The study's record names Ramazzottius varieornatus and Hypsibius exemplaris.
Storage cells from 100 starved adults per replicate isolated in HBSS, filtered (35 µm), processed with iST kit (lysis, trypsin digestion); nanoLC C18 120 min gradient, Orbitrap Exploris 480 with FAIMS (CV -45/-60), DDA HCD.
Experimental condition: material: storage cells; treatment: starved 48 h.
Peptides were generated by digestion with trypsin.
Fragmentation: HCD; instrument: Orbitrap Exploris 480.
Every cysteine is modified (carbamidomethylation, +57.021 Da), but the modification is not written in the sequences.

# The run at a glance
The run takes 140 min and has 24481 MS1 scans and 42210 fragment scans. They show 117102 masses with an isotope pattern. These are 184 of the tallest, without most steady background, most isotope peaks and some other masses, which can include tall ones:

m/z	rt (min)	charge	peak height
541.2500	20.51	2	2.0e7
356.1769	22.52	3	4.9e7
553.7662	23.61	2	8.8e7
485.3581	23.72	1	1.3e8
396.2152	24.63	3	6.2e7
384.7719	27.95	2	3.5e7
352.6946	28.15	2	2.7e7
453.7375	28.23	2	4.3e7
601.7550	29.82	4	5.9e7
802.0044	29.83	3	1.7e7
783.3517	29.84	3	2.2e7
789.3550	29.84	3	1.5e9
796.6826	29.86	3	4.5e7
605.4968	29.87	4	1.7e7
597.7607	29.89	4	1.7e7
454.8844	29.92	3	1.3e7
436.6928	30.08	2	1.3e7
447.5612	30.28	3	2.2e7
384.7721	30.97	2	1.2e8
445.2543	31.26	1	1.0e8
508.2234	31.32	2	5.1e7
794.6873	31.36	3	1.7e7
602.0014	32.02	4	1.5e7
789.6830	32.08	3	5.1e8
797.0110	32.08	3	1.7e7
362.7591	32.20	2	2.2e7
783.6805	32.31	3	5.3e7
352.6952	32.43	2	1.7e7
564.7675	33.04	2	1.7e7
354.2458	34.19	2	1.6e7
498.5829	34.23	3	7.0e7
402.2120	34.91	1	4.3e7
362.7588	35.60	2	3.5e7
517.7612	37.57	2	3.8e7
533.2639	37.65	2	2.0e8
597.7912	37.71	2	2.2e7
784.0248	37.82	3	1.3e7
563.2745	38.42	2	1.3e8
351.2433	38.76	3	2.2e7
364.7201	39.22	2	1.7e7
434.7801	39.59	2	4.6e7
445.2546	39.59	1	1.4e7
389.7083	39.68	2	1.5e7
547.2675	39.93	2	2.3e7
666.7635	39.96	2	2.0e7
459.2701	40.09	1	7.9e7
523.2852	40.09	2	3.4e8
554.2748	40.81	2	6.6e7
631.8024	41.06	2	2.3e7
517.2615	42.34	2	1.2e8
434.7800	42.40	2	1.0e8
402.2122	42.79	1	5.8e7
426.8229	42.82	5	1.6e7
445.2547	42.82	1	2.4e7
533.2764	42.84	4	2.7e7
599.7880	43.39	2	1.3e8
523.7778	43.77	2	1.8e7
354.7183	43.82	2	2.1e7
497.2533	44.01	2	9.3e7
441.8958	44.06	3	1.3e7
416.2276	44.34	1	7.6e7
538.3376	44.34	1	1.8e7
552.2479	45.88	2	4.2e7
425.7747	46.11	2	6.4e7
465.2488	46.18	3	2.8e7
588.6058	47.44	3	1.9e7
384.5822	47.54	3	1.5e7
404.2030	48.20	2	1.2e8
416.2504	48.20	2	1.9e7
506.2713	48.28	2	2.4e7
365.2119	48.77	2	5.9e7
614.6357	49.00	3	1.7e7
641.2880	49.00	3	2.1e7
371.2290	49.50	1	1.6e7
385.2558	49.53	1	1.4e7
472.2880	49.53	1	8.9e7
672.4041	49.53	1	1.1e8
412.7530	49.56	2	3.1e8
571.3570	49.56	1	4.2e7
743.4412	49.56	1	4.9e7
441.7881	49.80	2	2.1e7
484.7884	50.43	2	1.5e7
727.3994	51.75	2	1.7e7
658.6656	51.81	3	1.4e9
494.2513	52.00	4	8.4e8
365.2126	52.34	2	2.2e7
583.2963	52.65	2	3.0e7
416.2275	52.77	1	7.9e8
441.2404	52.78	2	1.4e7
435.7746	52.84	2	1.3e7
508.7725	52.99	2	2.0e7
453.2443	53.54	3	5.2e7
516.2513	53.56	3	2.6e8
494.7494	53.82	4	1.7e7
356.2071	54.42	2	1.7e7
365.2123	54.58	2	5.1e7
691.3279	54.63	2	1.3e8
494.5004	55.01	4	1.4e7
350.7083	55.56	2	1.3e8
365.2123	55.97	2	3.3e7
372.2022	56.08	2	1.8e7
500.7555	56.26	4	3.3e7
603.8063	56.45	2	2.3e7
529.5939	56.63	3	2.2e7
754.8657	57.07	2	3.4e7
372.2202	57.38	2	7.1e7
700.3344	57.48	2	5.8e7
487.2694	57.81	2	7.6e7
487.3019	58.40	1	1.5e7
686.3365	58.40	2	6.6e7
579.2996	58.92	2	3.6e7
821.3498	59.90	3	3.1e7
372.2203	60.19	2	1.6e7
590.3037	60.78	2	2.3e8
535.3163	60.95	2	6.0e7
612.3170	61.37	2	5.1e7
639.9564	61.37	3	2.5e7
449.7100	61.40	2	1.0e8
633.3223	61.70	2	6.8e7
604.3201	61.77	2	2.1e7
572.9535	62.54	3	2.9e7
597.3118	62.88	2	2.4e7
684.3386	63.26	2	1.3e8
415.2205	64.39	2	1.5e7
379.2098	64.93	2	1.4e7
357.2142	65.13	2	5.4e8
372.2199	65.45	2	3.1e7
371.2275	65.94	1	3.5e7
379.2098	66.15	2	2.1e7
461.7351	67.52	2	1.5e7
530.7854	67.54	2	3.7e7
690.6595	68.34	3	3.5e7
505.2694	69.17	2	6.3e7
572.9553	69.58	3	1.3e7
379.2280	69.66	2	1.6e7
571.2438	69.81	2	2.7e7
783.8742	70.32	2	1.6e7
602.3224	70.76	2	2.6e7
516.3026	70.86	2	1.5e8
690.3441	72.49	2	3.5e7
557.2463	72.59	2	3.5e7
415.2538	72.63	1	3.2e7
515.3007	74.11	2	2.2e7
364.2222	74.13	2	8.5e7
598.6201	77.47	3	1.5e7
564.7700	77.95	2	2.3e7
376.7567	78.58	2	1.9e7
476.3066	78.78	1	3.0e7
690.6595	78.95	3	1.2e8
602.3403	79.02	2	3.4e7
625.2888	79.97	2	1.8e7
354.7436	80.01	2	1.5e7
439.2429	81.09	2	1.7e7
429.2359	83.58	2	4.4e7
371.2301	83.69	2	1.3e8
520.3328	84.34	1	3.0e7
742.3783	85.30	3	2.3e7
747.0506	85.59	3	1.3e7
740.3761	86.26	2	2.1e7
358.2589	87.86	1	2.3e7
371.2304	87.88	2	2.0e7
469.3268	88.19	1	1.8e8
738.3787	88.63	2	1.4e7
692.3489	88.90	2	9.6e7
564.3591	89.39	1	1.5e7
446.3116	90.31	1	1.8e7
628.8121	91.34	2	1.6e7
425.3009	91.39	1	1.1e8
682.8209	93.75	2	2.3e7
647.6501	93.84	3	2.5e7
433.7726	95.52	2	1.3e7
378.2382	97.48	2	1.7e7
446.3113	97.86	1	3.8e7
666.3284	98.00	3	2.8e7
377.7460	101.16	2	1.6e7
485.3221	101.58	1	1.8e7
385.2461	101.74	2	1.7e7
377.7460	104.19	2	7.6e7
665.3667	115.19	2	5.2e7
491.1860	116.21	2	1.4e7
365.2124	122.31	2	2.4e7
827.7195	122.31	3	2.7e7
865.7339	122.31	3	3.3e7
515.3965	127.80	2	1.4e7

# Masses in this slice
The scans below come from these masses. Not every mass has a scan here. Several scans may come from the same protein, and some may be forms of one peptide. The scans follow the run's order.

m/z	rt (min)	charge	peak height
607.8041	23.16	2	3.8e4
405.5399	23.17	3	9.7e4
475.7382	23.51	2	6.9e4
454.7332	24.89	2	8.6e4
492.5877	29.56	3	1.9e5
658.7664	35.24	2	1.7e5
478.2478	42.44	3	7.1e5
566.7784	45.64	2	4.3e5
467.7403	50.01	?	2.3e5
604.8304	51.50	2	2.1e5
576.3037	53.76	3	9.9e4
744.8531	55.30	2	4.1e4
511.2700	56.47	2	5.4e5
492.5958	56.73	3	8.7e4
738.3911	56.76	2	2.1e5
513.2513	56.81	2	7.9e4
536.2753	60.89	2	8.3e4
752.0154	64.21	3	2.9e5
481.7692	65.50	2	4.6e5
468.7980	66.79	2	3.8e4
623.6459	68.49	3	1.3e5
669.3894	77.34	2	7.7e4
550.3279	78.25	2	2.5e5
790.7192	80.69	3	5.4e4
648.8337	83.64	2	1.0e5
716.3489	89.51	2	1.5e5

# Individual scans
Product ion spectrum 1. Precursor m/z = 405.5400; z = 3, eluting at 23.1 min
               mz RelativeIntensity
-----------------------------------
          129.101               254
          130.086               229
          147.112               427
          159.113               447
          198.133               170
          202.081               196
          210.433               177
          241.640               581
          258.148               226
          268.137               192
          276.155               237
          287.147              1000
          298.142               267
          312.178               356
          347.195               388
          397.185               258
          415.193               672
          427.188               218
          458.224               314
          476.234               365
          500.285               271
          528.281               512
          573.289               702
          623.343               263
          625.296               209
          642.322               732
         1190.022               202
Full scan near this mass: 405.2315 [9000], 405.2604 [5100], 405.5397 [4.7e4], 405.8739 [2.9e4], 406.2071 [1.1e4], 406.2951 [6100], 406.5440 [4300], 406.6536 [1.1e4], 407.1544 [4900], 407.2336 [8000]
Ranking:
#1 EREINPEAEK [confident]
Protein: Trifunctional enzyme subunit alpha, mitochondrial (BV898_14898, A0A9X6NJ75)
Marked peaks: y1-H2O = 129.10; y1-NH3 = 130.09; y1 = 147.11; y2-H2O = 258.15; b2-H2O = 268.14; y2 = 276.16; y5 2+ = 287.15; PEA internal = 298.14; y3 = 347.20; b3-H2O = 397.19; b3 = 415.19; y4-H2O = 458.22; y4 = 476.23; a4 = 500.29; b4 = 528.28; y5 = 573.29; b5-NH3 = 625.30; b5 = 642.32

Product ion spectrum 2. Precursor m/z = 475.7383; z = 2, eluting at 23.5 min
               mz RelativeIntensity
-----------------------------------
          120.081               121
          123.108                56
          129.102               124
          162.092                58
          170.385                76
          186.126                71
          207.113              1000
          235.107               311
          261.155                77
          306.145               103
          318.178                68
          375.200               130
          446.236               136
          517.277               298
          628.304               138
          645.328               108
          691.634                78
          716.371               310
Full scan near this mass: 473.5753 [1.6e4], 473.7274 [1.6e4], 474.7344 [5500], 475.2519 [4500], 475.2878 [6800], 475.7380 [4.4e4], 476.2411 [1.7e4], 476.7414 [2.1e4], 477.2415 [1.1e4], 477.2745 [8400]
Ranking:
#1 SFAQAAGNGK [confident]
Protein: T-complex protein 1 subunit delta (BV898_00691, A0A1W0XE94)
Marked peaks: imm(F) = 120.08; y1-H2O = 129.10; y2-H2O = 186.13; a2 = 207.11; b2 = 235.11; b3 = 306.15; y3 = 318.18; y4 = 375.20; y5 = 446.24; y6 = 517.28; y7-NH3 = 628.30; y7 = 645.33; y8 = 716.37

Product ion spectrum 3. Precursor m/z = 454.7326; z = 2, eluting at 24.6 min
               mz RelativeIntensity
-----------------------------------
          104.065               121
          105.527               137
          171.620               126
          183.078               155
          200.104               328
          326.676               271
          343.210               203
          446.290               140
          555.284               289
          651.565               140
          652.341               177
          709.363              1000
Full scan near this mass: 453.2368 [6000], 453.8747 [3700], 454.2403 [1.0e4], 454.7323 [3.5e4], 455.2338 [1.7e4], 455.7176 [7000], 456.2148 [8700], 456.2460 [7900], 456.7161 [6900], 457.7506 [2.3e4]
Ranking:
#1 AQGPPDAPR [confident]
Protein: T-complex protein 1 subunit delta (BV898_00691, A0A1W0XE94)
Marked peaks: b2-NH3 = 183.08; b2 = 200.10; y6 2+ = 326.68; y3 = 343.21; y5 = 555.28; y6 = 652.34; y7 = 709.36

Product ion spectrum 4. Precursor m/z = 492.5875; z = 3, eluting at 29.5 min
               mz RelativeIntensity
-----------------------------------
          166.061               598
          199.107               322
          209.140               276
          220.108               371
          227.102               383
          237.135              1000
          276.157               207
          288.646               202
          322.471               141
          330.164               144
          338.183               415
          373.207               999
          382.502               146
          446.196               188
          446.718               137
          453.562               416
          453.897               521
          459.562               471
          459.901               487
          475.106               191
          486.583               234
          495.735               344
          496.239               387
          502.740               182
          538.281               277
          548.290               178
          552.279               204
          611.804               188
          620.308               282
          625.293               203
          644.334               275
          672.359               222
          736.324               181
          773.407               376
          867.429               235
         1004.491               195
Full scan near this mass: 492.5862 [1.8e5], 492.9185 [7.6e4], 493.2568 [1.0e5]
Ranking:
#1 VHELSHTGEIPEK [probable]
Protein: Zinc finger protein 726 (BV898_00235, A0A1W0XFH9)
Marked peaks: PE-CO internal = 199.11; a2 = 209.14; PE internal = 227.10; b2 = 237.14; y2 = 276.16; ELS internal = 330.16; a3 = 338.18; y3 = 373.21; y12 3+ = 459.56; y12 3+ M+1 = 459.90; p-H2O 3+ = 486.58; b9 2+ = 495.74; b9 2+ M+1 = 496.24; b5-H2O = 548.29; b10 2+ = 552.28; y11-NH3 2+ = 611.80; y11 2+ = 620.31; y6 = 672.36; y7 = 773.41

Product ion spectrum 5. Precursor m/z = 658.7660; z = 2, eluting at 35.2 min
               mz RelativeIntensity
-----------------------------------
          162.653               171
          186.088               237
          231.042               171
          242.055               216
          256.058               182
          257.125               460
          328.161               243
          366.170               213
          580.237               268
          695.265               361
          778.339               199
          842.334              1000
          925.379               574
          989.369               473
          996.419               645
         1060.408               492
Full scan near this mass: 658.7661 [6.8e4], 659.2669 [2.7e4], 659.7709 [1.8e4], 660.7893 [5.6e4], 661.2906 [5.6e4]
Ranking:
#1 AGQAM[Oxidation]FDEM[Oxidation]ER [confident]
Protein: Trifunctional enzyme subunit alpha, mitochondrial (BV898_14898, A0A9X6NJ75)
Marked peaks: GQ internal = 186.09; b3 = 257.13; b4 = 328.16; y4 = 580.24; y5 = 695.27; y6-CH4SO = 778.34; y6 = 842.33; y7 = 989.37; y8 = 1060.41

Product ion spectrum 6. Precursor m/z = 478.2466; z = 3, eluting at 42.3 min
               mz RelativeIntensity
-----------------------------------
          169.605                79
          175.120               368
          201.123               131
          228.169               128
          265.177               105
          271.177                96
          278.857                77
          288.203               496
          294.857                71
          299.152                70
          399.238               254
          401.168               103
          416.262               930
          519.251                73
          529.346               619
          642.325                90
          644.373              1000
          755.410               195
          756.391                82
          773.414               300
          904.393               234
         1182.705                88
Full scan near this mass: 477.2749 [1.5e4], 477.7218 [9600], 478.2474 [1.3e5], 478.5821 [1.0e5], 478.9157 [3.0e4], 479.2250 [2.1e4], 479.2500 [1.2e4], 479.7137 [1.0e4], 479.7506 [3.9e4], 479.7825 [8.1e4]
Ranking:
#1 VKDESTEDLQLR [confident]
Protein: Trifunctional enzyme subunit alpha, mitochondrial (BV898_14898, A0A9X6NJ75)
Marked peaks: y1 = 175.12; b2 = 228.17; y4 2+ = 265.18; y2-NH3 = 271.18; y2 = 288.20; y3-NH3 = 399.24; y3 = 416.26; y4 = 529.35; y5 = 644.37; y6-H2O = 755.41; y6-NH3 = 756.39; y6 = 773.41; b8 = 904.39

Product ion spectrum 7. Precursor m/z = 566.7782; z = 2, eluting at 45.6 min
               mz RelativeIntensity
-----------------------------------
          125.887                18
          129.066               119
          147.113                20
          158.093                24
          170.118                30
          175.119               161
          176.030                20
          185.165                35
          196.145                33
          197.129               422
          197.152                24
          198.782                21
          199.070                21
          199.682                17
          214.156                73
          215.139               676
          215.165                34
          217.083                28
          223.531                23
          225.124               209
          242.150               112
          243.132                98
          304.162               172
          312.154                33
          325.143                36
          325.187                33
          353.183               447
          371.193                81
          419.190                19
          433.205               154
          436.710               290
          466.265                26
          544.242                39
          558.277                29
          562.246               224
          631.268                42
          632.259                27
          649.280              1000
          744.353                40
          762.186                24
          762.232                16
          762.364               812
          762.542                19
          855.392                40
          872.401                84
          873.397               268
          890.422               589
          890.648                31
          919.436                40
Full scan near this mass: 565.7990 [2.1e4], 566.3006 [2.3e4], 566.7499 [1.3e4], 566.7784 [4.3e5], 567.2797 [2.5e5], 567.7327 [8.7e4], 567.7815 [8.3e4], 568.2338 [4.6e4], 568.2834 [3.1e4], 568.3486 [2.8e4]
Ranking:
#1 EIQLSEEER [confident]
Protein: ATP synthase subunit b (BV898_14506, A0A9X6NIF1)
Marked peaks: y1-NH3 = 158.09; y1 = 175.12; SE-H2O internal = 199.07; IQ-CO internal = 214.16; a2 = 215.14; SE internal = 217.08; b2-H2O = 225.12; IQ internal = 242.15; b2 = 243.13; y2 = 304.16; y5 2+ = 325.14; b3-H2O = 353.18; b3 = 371.19; y3 = 433.21; y7-H2O 2+ = 436.71; b4-H2O = 466.27; y4-H2O = 544.24; y4 = 562.25; y5-H2O = 631.27; y5-NH3 = 632.26; y5 = 649.28; y6-H2O = 744.35; y6 = 762.36; y7-NH3 = 873.40; y7 = 890.42

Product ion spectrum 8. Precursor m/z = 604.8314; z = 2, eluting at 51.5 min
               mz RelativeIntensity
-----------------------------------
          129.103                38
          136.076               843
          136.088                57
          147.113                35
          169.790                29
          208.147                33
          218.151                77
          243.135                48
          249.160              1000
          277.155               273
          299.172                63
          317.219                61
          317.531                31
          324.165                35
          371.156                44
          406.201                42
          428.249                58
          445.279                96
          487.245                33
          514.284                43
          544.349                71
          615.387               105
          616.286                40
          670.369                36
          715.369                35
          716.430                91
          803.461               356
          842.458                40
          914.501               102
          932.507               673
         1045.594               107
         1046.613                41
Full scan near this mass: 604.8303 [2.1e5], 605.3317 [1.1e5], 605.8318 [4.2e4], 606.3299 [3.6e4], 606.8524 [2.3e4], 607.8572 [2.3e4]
Ranking:
#1 YLESTAVQVAK [confident]
Protein: Trifunctional enzyme subunit alpha, mitochondrial (BV898_14898, A0A9X6NJ75)
Marked peaks: y1-H2O = 129.10; imm(Y) = 136.08; y1 = 147.11; y2 = 218.15; LE internal = 243.14; a2 = 249.16; b2 = 277.16; AVQ internal = 299.17; y3 = 317.22; b3 = 406.20; y4-NH3 = 428.25; y4 = 445.28; y5 = 544.35; y6 = 615.39; y7 = 716.43; y8 = 803.46; y9-H2O = 914.50; y9 = 932.51; y10 = 1045.59

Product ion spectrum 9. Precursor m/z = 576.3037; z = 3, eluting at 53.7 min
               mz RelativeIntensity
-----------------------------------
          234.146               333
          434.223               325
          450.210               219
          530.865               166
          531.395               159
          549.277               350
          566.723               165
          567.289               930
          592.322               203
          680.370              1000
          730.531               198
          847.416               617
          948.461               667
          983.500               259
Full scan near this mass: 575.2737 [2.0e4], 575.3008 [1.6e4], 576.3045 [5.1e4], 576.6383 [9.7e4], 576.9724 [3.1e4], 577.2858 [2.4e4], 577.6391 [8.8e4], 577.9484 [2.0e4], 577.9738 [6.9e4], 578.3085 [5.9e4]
Ranking:
#1 THGATVIVTGENIAESK [probable]
Protein: L-serine deaminase (BV898_10733, A0A1W0WIW6)
Marked peaks: y2 = 234.15; y4 = 434.22; b5-H2O = 450.21; b6-H2O = 549.28; b6 = 567.29; b7 = 680.37; y8 = 847.42; y9 = 948.46

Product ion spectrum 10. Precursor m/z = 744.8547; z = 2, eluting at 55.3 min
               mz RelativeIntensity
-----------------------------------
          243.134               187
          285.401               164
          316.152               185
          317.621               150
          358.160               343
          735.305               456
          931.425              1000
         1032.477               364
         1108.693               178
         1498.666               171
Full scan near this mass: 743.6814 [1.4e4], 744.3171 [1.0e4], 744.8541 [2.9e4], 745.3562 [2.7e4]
Ranking:
#1 IEDVTPVPSDCTR [probable]
Protein: 40S ribosomal protein S14 (BV898_07185, A0A1W0WU66)
Marked peaks: b2 = 243.13; DVT internal = 316.15; b3 = 358.16; y6 = 735.31; y8 = 931.43; y9 = 1032.48

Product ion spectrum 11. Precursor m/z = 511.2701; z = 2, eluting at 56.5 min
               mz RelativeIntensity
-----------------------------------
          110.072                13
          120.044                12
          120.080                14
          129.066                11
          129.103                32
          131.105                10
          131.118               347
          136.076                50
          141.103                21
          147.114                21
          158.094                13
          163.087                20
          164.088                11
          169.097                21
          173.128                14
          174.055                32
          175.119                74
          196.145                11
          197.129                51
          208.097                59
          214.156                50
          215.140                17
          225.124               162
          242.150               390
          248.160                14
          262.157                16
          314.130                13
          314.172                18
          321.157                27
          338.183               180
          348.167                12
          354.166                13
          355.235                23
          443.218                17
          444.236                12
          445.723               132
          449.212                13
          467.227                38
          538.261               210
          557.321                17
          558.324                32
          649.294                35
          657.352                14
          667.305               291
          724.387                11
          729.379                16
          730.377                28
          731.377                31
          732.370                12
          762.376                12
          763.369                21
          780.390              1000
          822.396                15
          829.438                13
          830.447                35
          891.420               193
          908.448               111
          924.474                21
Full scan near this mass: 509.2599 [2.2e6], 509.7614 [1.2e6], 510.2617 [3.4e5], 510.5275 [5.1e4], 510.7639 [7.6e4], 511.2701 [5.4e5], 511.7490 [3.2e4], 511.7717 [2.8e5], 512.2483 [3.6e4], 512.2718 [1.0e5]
Ranking:
#1 LQLEAEYR [confident]
Protein: ATP synthase subunit b (BV898_14506, A0A9X6NIF1)
Marked peaks: imm(Y) = 136.08; y1-NH3 = 158.09; y1 = 175.12; a2 = 214.16; b2-NH3 = 225.12; b2 = 242.15; LEA internal = 314.17; y2-NH3 = 321.16; y2 = 338.18; b3 = 355.24; LEAE internal = 443.22; y7-H2O 2+ = 445.72; y3-H2O = 449.21; y3 = 467.23; y4 = 538.26; y5-H2O = 649.29; y5 = 667.31; y6-H2O = 762.38; y6-NH3 = 763.37; y6 = 780.39; y7-NH3 = 891.42; y7 = 908.45

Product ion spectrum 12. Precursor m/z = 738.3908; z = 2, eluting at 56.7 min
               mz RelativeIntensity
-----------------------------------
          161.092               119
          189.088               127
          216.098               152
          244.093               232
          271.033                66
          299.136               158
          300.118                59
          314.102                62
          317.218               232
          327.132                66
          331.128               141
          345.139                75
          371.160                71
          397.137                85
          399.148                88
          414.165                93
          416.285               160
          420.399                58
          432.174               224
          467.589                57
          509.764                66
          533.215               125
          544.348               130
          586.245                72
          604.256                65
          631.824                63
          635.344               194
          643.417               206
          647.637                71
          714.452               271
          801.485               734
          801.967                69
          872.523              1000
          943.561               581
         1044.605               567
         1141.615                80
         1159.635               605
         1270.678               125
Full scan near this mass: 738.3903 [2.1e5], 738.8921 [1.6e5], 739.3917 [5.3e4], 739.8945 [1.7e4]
Ranking:
#1 TSQDTAASAVQVGLK [confident]
Protein: Trifunctional enzyme subunit alpha, mitochondrial (BV898_14898, A0A9X6NJ75)
Marked peaks: a2 = 161.09; b2 = 189.09; SQ internal = 216.10; QD internal = 244.09; b3-H2O = 299.14; b3-NH3 = 300.12; y3 = 317.22; QDT-H2O internal = 327.13; SQD internal = 331.13; QDT internal = 345.14; b4-H2O = 414.17; y4 = 416.29; b4 = 432.17; b5 = 533.22; y5 = 544.35; b6-H2O = 586.25; b6 = 604.26; y13-H2O 2+ = 635.34; y6 = 643.42; y7 = 714.45; y8 = 801.49; y9 = 872.52; y10 = 943.56; y11 = 1044.61; y12-H2O = 1141.62; y12 = 1159.64; y13-NH3 = 1270.68

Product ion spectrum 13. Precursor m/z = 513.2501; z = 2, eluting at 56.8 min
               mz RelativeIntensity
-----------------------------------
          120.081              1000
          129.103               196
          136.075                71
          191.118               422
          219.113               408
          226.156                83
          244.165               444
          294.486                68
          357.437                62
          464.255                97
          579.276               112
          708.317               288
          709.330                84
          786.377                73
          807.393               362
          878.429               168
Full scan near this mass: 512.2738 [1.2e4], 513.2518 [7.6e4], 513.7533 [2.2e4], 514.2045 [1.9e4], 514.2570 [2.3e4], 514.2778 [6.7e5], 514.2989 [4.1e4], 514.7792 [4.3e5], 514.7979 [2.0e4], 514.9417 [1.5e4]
Ranking:
#1 FAVEDGYPK [confident]
Protein: Peptidase metallopeptidase domain-containing protein (RvY_16361-1, A0A1D1VY69, Ramazzottius varieornatus)
Marked peaks: imm(F) = 120.08; y1-H2O = 129.10; imm(Y) = 136.08; a2 = 191.12; b2 = 219.11; y2-H2O = 226.16; y2 = 244.17; y4 = 464.26; y5 = 579.28; y6 = 708.32; y7 = 807.39; y8 = 878.43

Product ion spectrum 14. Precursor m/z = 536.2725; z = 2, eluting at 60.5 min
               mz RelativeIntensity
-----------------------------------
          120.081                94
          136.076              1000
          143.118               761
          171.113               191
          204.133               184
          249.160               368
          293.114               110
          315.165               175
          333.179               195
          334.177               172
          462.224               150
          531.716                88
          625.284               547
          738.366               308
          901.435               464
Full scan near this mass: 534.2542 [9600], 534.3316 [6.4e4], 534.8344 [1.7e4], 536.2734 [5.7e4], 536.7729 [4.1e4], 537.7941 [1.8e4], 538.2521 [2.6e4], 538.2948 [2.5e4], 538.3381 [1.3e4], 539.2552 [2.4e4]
Ranking:
#1 GIYIYEEGK [confident]
Protein: Trifunctional enzyme subunit alpha, mitochondrial (BV898_14898, A0A9X6NJ75)
Marked peaks: imm(Y) = 136.08; a2 = 143.12; b2 = 171.11; y2 = 204.13; YE internal = 293.11; y3-H2O = 315.17; y3 = 333.18; b3 = 334.18; y4 = 462.22; y5 = 625.28; y6 = 738.37; y7 = 901.44

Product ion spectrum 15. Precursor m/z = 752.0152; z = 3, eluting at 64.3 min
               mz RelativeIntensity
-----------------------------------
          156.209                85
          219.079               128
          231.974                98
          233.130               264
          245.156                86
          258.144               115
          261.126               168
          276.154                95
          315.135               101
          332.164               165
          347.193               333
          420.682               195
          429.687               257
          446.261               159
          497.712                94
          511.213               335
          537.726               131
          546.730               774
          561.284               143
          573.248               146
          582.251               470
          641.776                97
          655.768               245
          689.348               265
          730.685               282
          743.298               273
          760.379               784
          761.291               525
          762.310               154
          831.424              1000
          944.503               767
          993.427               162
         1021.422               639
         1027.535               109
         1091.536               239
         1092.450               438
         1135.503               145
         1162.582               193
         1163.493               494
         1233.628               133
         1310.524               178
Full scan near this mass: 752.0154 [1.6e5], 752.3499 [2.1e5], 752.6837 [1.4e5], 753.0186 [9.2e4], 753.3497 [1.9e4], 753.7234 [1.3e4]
Ranking:
#1 ADRDESSPYAAM[Oxidation]LAAQDVAEK [confident]
Protein: 40S ribosomal protein S14 (BV898_07185, A0A1W0WU66)
Marked peaks: AM[Oxidation] internal = 219.08; M[Oxidation]L-CO internal = 233.13; y2-H2O = 258.14; M[Oxidation]L internal = 261.13; y2 = 276.15; AM[Oxidation]L internal = 332.16; y3 = 347.19; b8-H2O 2+ = 420.68; b8 2+ = 429.69; y4 = 446.26; b9 2+ = 511.21; b10-H2O 2+ = 537.73; b10 2+ = 546.73; y5 = 561.28; b11-H2O 2+ = 573.25; b11 2+ = 582.25; b12 2+ = 655.77; y6 = 689.35; p-CH4SO 3+ = 730.69; b7-H2O = 743.30; y7 = 760.38; y8 = 831.42; y9 = 944.50; a9 = 993.43; b9 = 1021.42; y10-CH4SO = 1027.54; y10 = 1091.54; b10 = 1092.45; a11 = 1135.50; y11 = 1162.58; b11 = 1163.49; y12 = 1233.63; b12 = 1310.52

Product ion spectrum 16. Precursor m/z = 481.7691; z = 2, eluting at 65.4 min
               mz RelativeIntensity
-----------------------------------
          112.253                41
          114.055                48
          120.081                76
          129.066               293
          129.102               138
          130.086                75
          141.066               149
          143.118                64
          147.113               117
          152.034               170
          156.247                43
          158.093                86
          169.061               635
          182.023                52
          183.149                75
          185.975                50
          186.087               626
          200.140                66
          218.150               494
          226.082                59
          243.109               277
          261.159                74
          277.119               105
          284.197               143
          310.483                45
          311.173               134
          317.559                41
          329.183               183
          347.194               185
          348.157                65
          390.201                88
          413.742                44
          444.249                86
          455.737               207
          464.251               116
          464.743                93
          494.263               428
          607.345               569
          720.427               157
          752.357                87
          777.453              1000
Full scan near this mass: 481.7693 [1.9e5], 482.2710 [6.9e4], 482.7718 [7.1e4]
Ranking:
#1 GQGLLFEAK [confident]
Protein: ATP synthase subunit b (BV898_14506, A0A9X6NIF1)
Marked peaks: imm(F) = 120.08; y1-H2O = 129.10; y1-NH3 = 130.09; y1 = 147.11; a2 = 158.09; b2-NH3 = 169.06; b2 = 186.09; y2-H2O = 200.14; y2 = 218.15; b3-NH3 = 226.08; b3 = 243.11; LF internal = 261.16; FE internal = 277.12; GLL internal = 284.20; y3-H2O = 329.18; y3 = 347.19; FEA internal = 348.16; LFE internal = 390.20; y8-H2O 2+ = 444.25; y4 = 494.26; y5 = 607.35; y6 = 720.43; y7 = 777.45

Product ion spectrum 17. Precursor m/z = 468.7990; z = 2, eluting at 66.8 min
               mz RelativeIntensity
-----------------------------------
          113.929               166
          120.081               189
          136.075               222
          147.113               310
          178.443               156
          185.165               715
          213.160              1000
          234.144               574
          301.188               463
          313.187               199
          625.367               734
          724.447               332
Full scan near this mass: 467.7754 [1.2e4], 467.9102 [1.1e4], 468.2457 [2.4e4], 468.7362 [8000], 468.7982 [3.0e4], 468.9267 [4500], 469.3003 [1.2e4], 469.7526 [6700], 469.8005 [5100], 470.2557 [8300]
Ranking:
#1 IVVPNLPGK [likely]
Protein: Sorting nexin-3 (BV898_12750, A0A1W0WCQ3), if the peptide is right
Marked peaks: y1 = 147.11; a2 = 185.17; b2 = 213.16; y3 = 301.19; y6 2+ = 313.19; y6 = 625.37

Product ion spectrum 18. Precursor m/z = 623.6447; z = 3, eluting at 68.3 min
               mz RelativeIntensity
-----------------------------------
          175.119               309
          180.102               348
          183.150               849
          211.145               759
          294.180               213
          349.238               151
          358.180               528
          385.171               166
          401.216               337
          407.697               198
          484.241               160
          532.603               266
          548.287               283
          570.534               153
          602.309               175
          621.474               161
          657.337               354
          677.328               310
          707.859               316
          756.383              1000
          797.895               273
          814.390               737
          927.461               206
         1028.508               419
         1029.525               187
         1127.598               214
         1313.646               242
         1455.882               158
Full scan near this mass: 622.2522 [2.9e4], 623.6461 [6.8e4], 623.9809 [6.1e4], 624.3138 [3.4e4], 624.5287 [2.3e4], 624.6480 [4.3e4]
Ranking:
#1 PLM[Oxidation]PTGEVTIHEFPER [confident]
Protein: ATP synthase subunit b (BV898_14506, A0A9X6NIF1)
Marked peaks: y1 = 175.12; a2 = 183.15; b2 = 211.15; b3-CH4SO = 294.18; b3 = 358.18; PTGE internal = 385.17; y3 = 401.22; y6 2+ = 407.70; PTGEV internal = 484.24; y4 = 548.29; y11 2+ = 657.34; y5 = 677.33; y12 2+ = 707.86; y13 2+ = 756.38; y6 = 814.39; y7 = 927.46; y8 = 1028.51; y9 = 1127.60; y11 = 1313.65

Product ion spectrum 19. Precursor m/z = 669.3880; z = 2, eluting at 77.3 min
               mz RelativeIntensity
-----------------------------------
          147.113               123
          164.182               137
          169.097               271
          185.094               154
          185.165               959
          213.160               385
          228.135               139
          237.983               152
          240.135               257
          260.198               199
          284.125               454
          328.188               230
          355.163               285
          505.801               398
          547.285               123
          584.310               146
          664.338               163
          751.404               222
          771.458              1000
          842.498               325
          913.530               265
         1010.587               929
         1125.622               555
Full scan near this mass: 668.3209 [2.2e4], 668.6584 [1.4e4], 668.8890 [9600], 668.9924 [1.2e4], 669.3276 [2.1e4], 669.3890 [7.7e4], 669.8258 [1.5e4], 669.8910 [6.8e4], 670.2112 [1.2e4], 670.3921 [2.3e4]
Ranking:
#1 VIDPAAPTVVDLK [confident]
Protein: T-complex protein 1 subunit delta (BV898_00691, A0A1W0XE94)
Marked peaks: y1 = 147.11; PA internal = 169.10; a2 = 185.17; b2 = 213.16; PAA internal = 240.14; y2 = 260.20; DPA internal = 284.13; b3 = 328.19; DPAA internal = 355.16; y10 2+ = 505.80; y7 = 771.46; y8 = 842.50; y9 = 913.53; y10 = 1010.59; y11 = 1125.62

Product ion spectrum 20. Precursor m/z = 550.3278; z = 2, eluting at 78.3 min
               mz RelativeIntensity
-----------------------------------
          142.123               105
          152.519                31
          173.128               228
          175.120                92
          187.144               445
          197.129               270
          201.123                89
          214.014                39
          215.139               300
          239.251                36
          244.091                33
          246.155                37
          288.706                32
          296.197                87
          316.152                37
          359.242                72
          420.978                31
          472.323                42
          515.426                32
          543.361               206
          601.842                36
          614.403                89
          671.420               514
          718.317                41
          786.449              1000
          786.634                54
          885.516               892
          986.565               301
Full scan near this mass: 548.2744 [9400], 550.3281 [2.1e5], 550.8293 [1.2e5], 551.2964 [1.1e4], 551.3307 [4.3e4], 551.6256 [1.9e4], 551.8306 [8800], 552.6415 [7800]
Ranking:
#1 ITVDGAALLAR [confident]
Protein: Protein quiver (BV898_01068, A0A1W0XD37)
Marked peaks: TV-CO internal = 173.13; y1 = 175.12; a2 = 187.14; b2-H2O = 197.13; TV internal = 201.12; b2 = 215.14; DGA internal = 244.09; y2 = 246.16; b3-H2O = 296.20; TVD internal = 316.15; y3 = 359.24; y4 = 472.32; y5 = 543.36; y6 = 614.40; y7 = 671.42; y8 = 786.45; y9 = 885.52; y10 = 986.57

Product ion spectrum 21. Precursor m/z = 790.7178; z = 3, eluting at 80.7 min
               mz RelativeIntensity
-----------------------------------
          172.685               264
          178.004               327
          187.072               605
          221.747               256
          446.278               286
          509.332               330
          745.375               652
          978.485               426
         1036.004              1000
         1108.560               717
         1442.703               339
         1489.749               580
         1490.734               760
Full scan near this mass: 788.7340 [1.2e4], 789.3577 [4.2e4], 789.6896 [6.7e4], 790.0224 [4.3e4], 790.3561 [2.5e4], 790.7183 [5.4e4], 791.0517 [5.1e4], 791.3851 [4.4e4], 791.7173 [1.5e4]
Ranking:
#1 DALDEISHPGVQGSGGFQETAVR [probable]
Protein: LIM zinc-binding domain-containing protein (BV898_05111, A0A1W0X0R9)
Marked peaks: b2 = 187.07; y4 = 446.28; y15 2+ = 745.38; y19 2+ = 978.49; y20 2+ = 1036.00; y11 = 1108.56; y15 = 1489.75

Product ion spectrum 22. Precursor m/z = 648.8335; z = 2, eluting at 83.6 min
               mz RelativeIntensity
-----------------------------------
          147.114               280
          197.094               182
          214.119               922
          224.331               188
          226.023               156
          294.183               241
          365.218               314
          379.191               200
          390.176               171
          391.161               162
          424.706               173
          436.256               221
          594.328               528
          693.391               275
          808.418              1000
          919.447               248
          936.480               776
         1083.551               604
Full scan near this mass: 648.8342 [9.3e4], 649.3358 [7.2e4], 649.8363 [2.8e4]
Ranking:
#1 VNFQDVSAAAFK [confident]
Protein: L-serine deaminase (BV898_10733, A0A1W0WIW6)
Marked peaks: y1 = 147.11; b2-NH3 = 197.09; b2 = 214.12; y2 = 294.18; y3 = 365.22; NFQ internal = 390.18; FQD internal = 391.16; y4 = 436.26; y6 = 594.33; y7 = 693.39; y8 = 808.42; y9-NH3 = 919.45; y9 = 936.48; y10 = 1083.55

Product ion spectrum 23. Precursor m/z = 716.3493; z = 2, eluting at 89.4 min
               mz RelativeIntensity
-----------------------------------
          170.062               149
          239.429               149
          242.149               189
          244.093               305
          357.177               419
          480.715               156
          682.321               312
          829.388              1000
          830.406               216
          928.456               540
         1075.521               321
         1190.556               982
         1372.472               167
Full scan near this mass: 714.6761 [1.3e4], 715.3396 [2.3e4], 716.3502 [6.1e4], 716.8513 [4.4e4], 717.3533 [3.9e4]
Ranking:
#1 IQDFVFGTEYGR [probable]
Protein: Trifunctional enzyme subunit alpha, mitochondrial (BV898_14898, A0A9X6NJ75)
Marked peaks: b2 = 242.15; QD internal = 244.09; b3 = 357.18; y6 = 682.32; y7 = 829.39; y8 = 928.46; y9 = 1075.52; y10 = 1190.56

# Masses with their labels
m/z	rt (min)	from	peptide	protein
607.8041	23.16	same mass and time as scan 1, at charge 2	EREINPEAEK	Trifunctional enzyme subunit alpha, mitochondrial (A0A9X6NJ75)
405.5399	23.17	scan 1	EREINPEAEK	Trifunctional enzyme subunit alpha, mitochondrial (A0A9X6NJ75)
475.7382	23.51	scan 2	SFAQAAGNGK	T-complex protein 1 subunit delta (A0A1W0XE94)
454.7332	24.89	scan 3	AQGPPDAPR	T-complex protein 1 subunit delta (A0A1W0XE94)
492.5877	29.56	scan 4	VHELSHTGEIPEK	Zinc finger protein 726 (A0A1W0XFH9)
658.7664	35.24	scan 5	AGQAM[Oxidation]FDEM[Oxidation]ER	Trifunctional enzyme subunit alpha, mitochondrial (A0A9X6NJ75)
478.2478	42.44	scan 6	VKDESTEDLQLR	Trifunctional enzyme subunit alpha, mitochondrial (A0A9X6NJ75)
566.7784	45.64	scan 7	EIQLSEEER	ATP synthase subunit b (A0A9X6NIF1)
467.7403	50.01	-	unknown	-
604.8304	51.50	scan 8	YLESTAVQVAK	Trifunctional enzyme subunit alpha, mitochondrial (A0A9X6NJ75)
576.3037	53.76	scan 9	THGATVIVTGENIAESK	L-serine deaminase (A0A1W0WIW6)
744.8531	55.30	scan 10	IEDVTPVPSDCTR	40S ribosomal protein S14 (A0A1W0WU66)
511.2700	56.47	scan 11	LQLEAEYR	ATP synthase subunit b (A0A9X6NIF1)
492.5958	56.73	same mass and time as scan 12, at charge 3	TSQDTAASAVQVGLK	Trifunctional enzyme subunit alpha, mitochondrial (A0A9X6NJ75)
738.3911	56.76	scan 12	TSQDTAASAVQVGLK	Trifunctional enzyme subunit alpha, mitochondrial (A0A9X6NJ75)
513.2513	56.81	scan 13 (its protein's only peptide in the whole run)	FAVEDGYPK	Peptidase metallopeptidase domain-containing protein (A0A1D1VY69) (rests on one peptide)
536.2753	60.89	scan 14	GIYIYEEGK	Trifunctional enzyme subunit alpha, mitochondrial (A0A9X6NJ75)
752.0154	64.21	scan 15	ADRDESSPYAAM[Oxidation]LAAQDVAEK	40S ribosomal protein S14 (A0A1W0WU66)
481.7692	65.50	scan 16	GQGLLFEAK	ATP synthase subunit b (A0A9X6NIF1)
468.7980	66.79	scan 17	IVVPNLPGK (uncertain)	Sorting nexin-3 (A0A1W0WCQ3), if the peptide is right
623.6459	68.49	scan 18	PLM[Oxidation]PTGEVTIHEFPER	ATP synthase subunit b (A0A9X6NIF1)
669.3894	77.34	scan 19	VIDPAAPTVVDLK	T-complex protein 1 subunit delta (A0A1W0XE94)
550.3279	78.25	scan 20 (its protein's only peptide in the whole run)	ITVDGAALLAR	Protein quiver (A0A1W0XD37) (rests on one peptide)
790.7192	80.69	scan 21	DALDEISHPGVQGSGGFQETAVR	LIM zinc-binding domain-containing protein (A0A1W0X0R9)
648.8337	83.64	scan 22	VNFQDVSAAAFK	L-serine deaminase (A0A1W0WIW6)
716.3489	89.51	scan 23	IQDFVFGTEYGR	Trifunctional enzyme subunit alpha, mitochondrial (A0A9X6NJ75)

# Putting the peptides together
- Scans 1, 5, 6, 8, 12, 14 and 23: 7 peptides of Trifunctional enzyme subunit alpha, mitochondrial (BV898_14898, A0A9X6NJ75). These scans cover residues 128-138, 245-255, 274-285, 523-537, 641-649, 651-660 and 671-682 of its 800 residues.
- Scans 2, 3 and 19: 3 peptides of T-complex protein 1 subunit delta (BV898_00691, A0A1W0XE94). These scans cover residues 6-15, 191-203 and 230-238 of its 538 residues.
- Scans 7, 11, 16 and 18: 4 peptides of ATP synthase subunit b (BV898_14506, A0A9X6NIF1). These scans cover residues 64-72, 78-93, 218-226 and 232-239 of its 305 residues.
- Scans 9 and 22: 2 peptides of L-serine deaminase (BV898_10733, A0A1W0WIW6). These scans cover residues 122-133 and 231-247 of its 554 residues.
- Scans 10 and 15: 2 peptides of 40S ribosomal protein S14 (BV898_07185, A0A1W0WU66). These scans cover residues 96-116 and 161-173 of its 183 residues.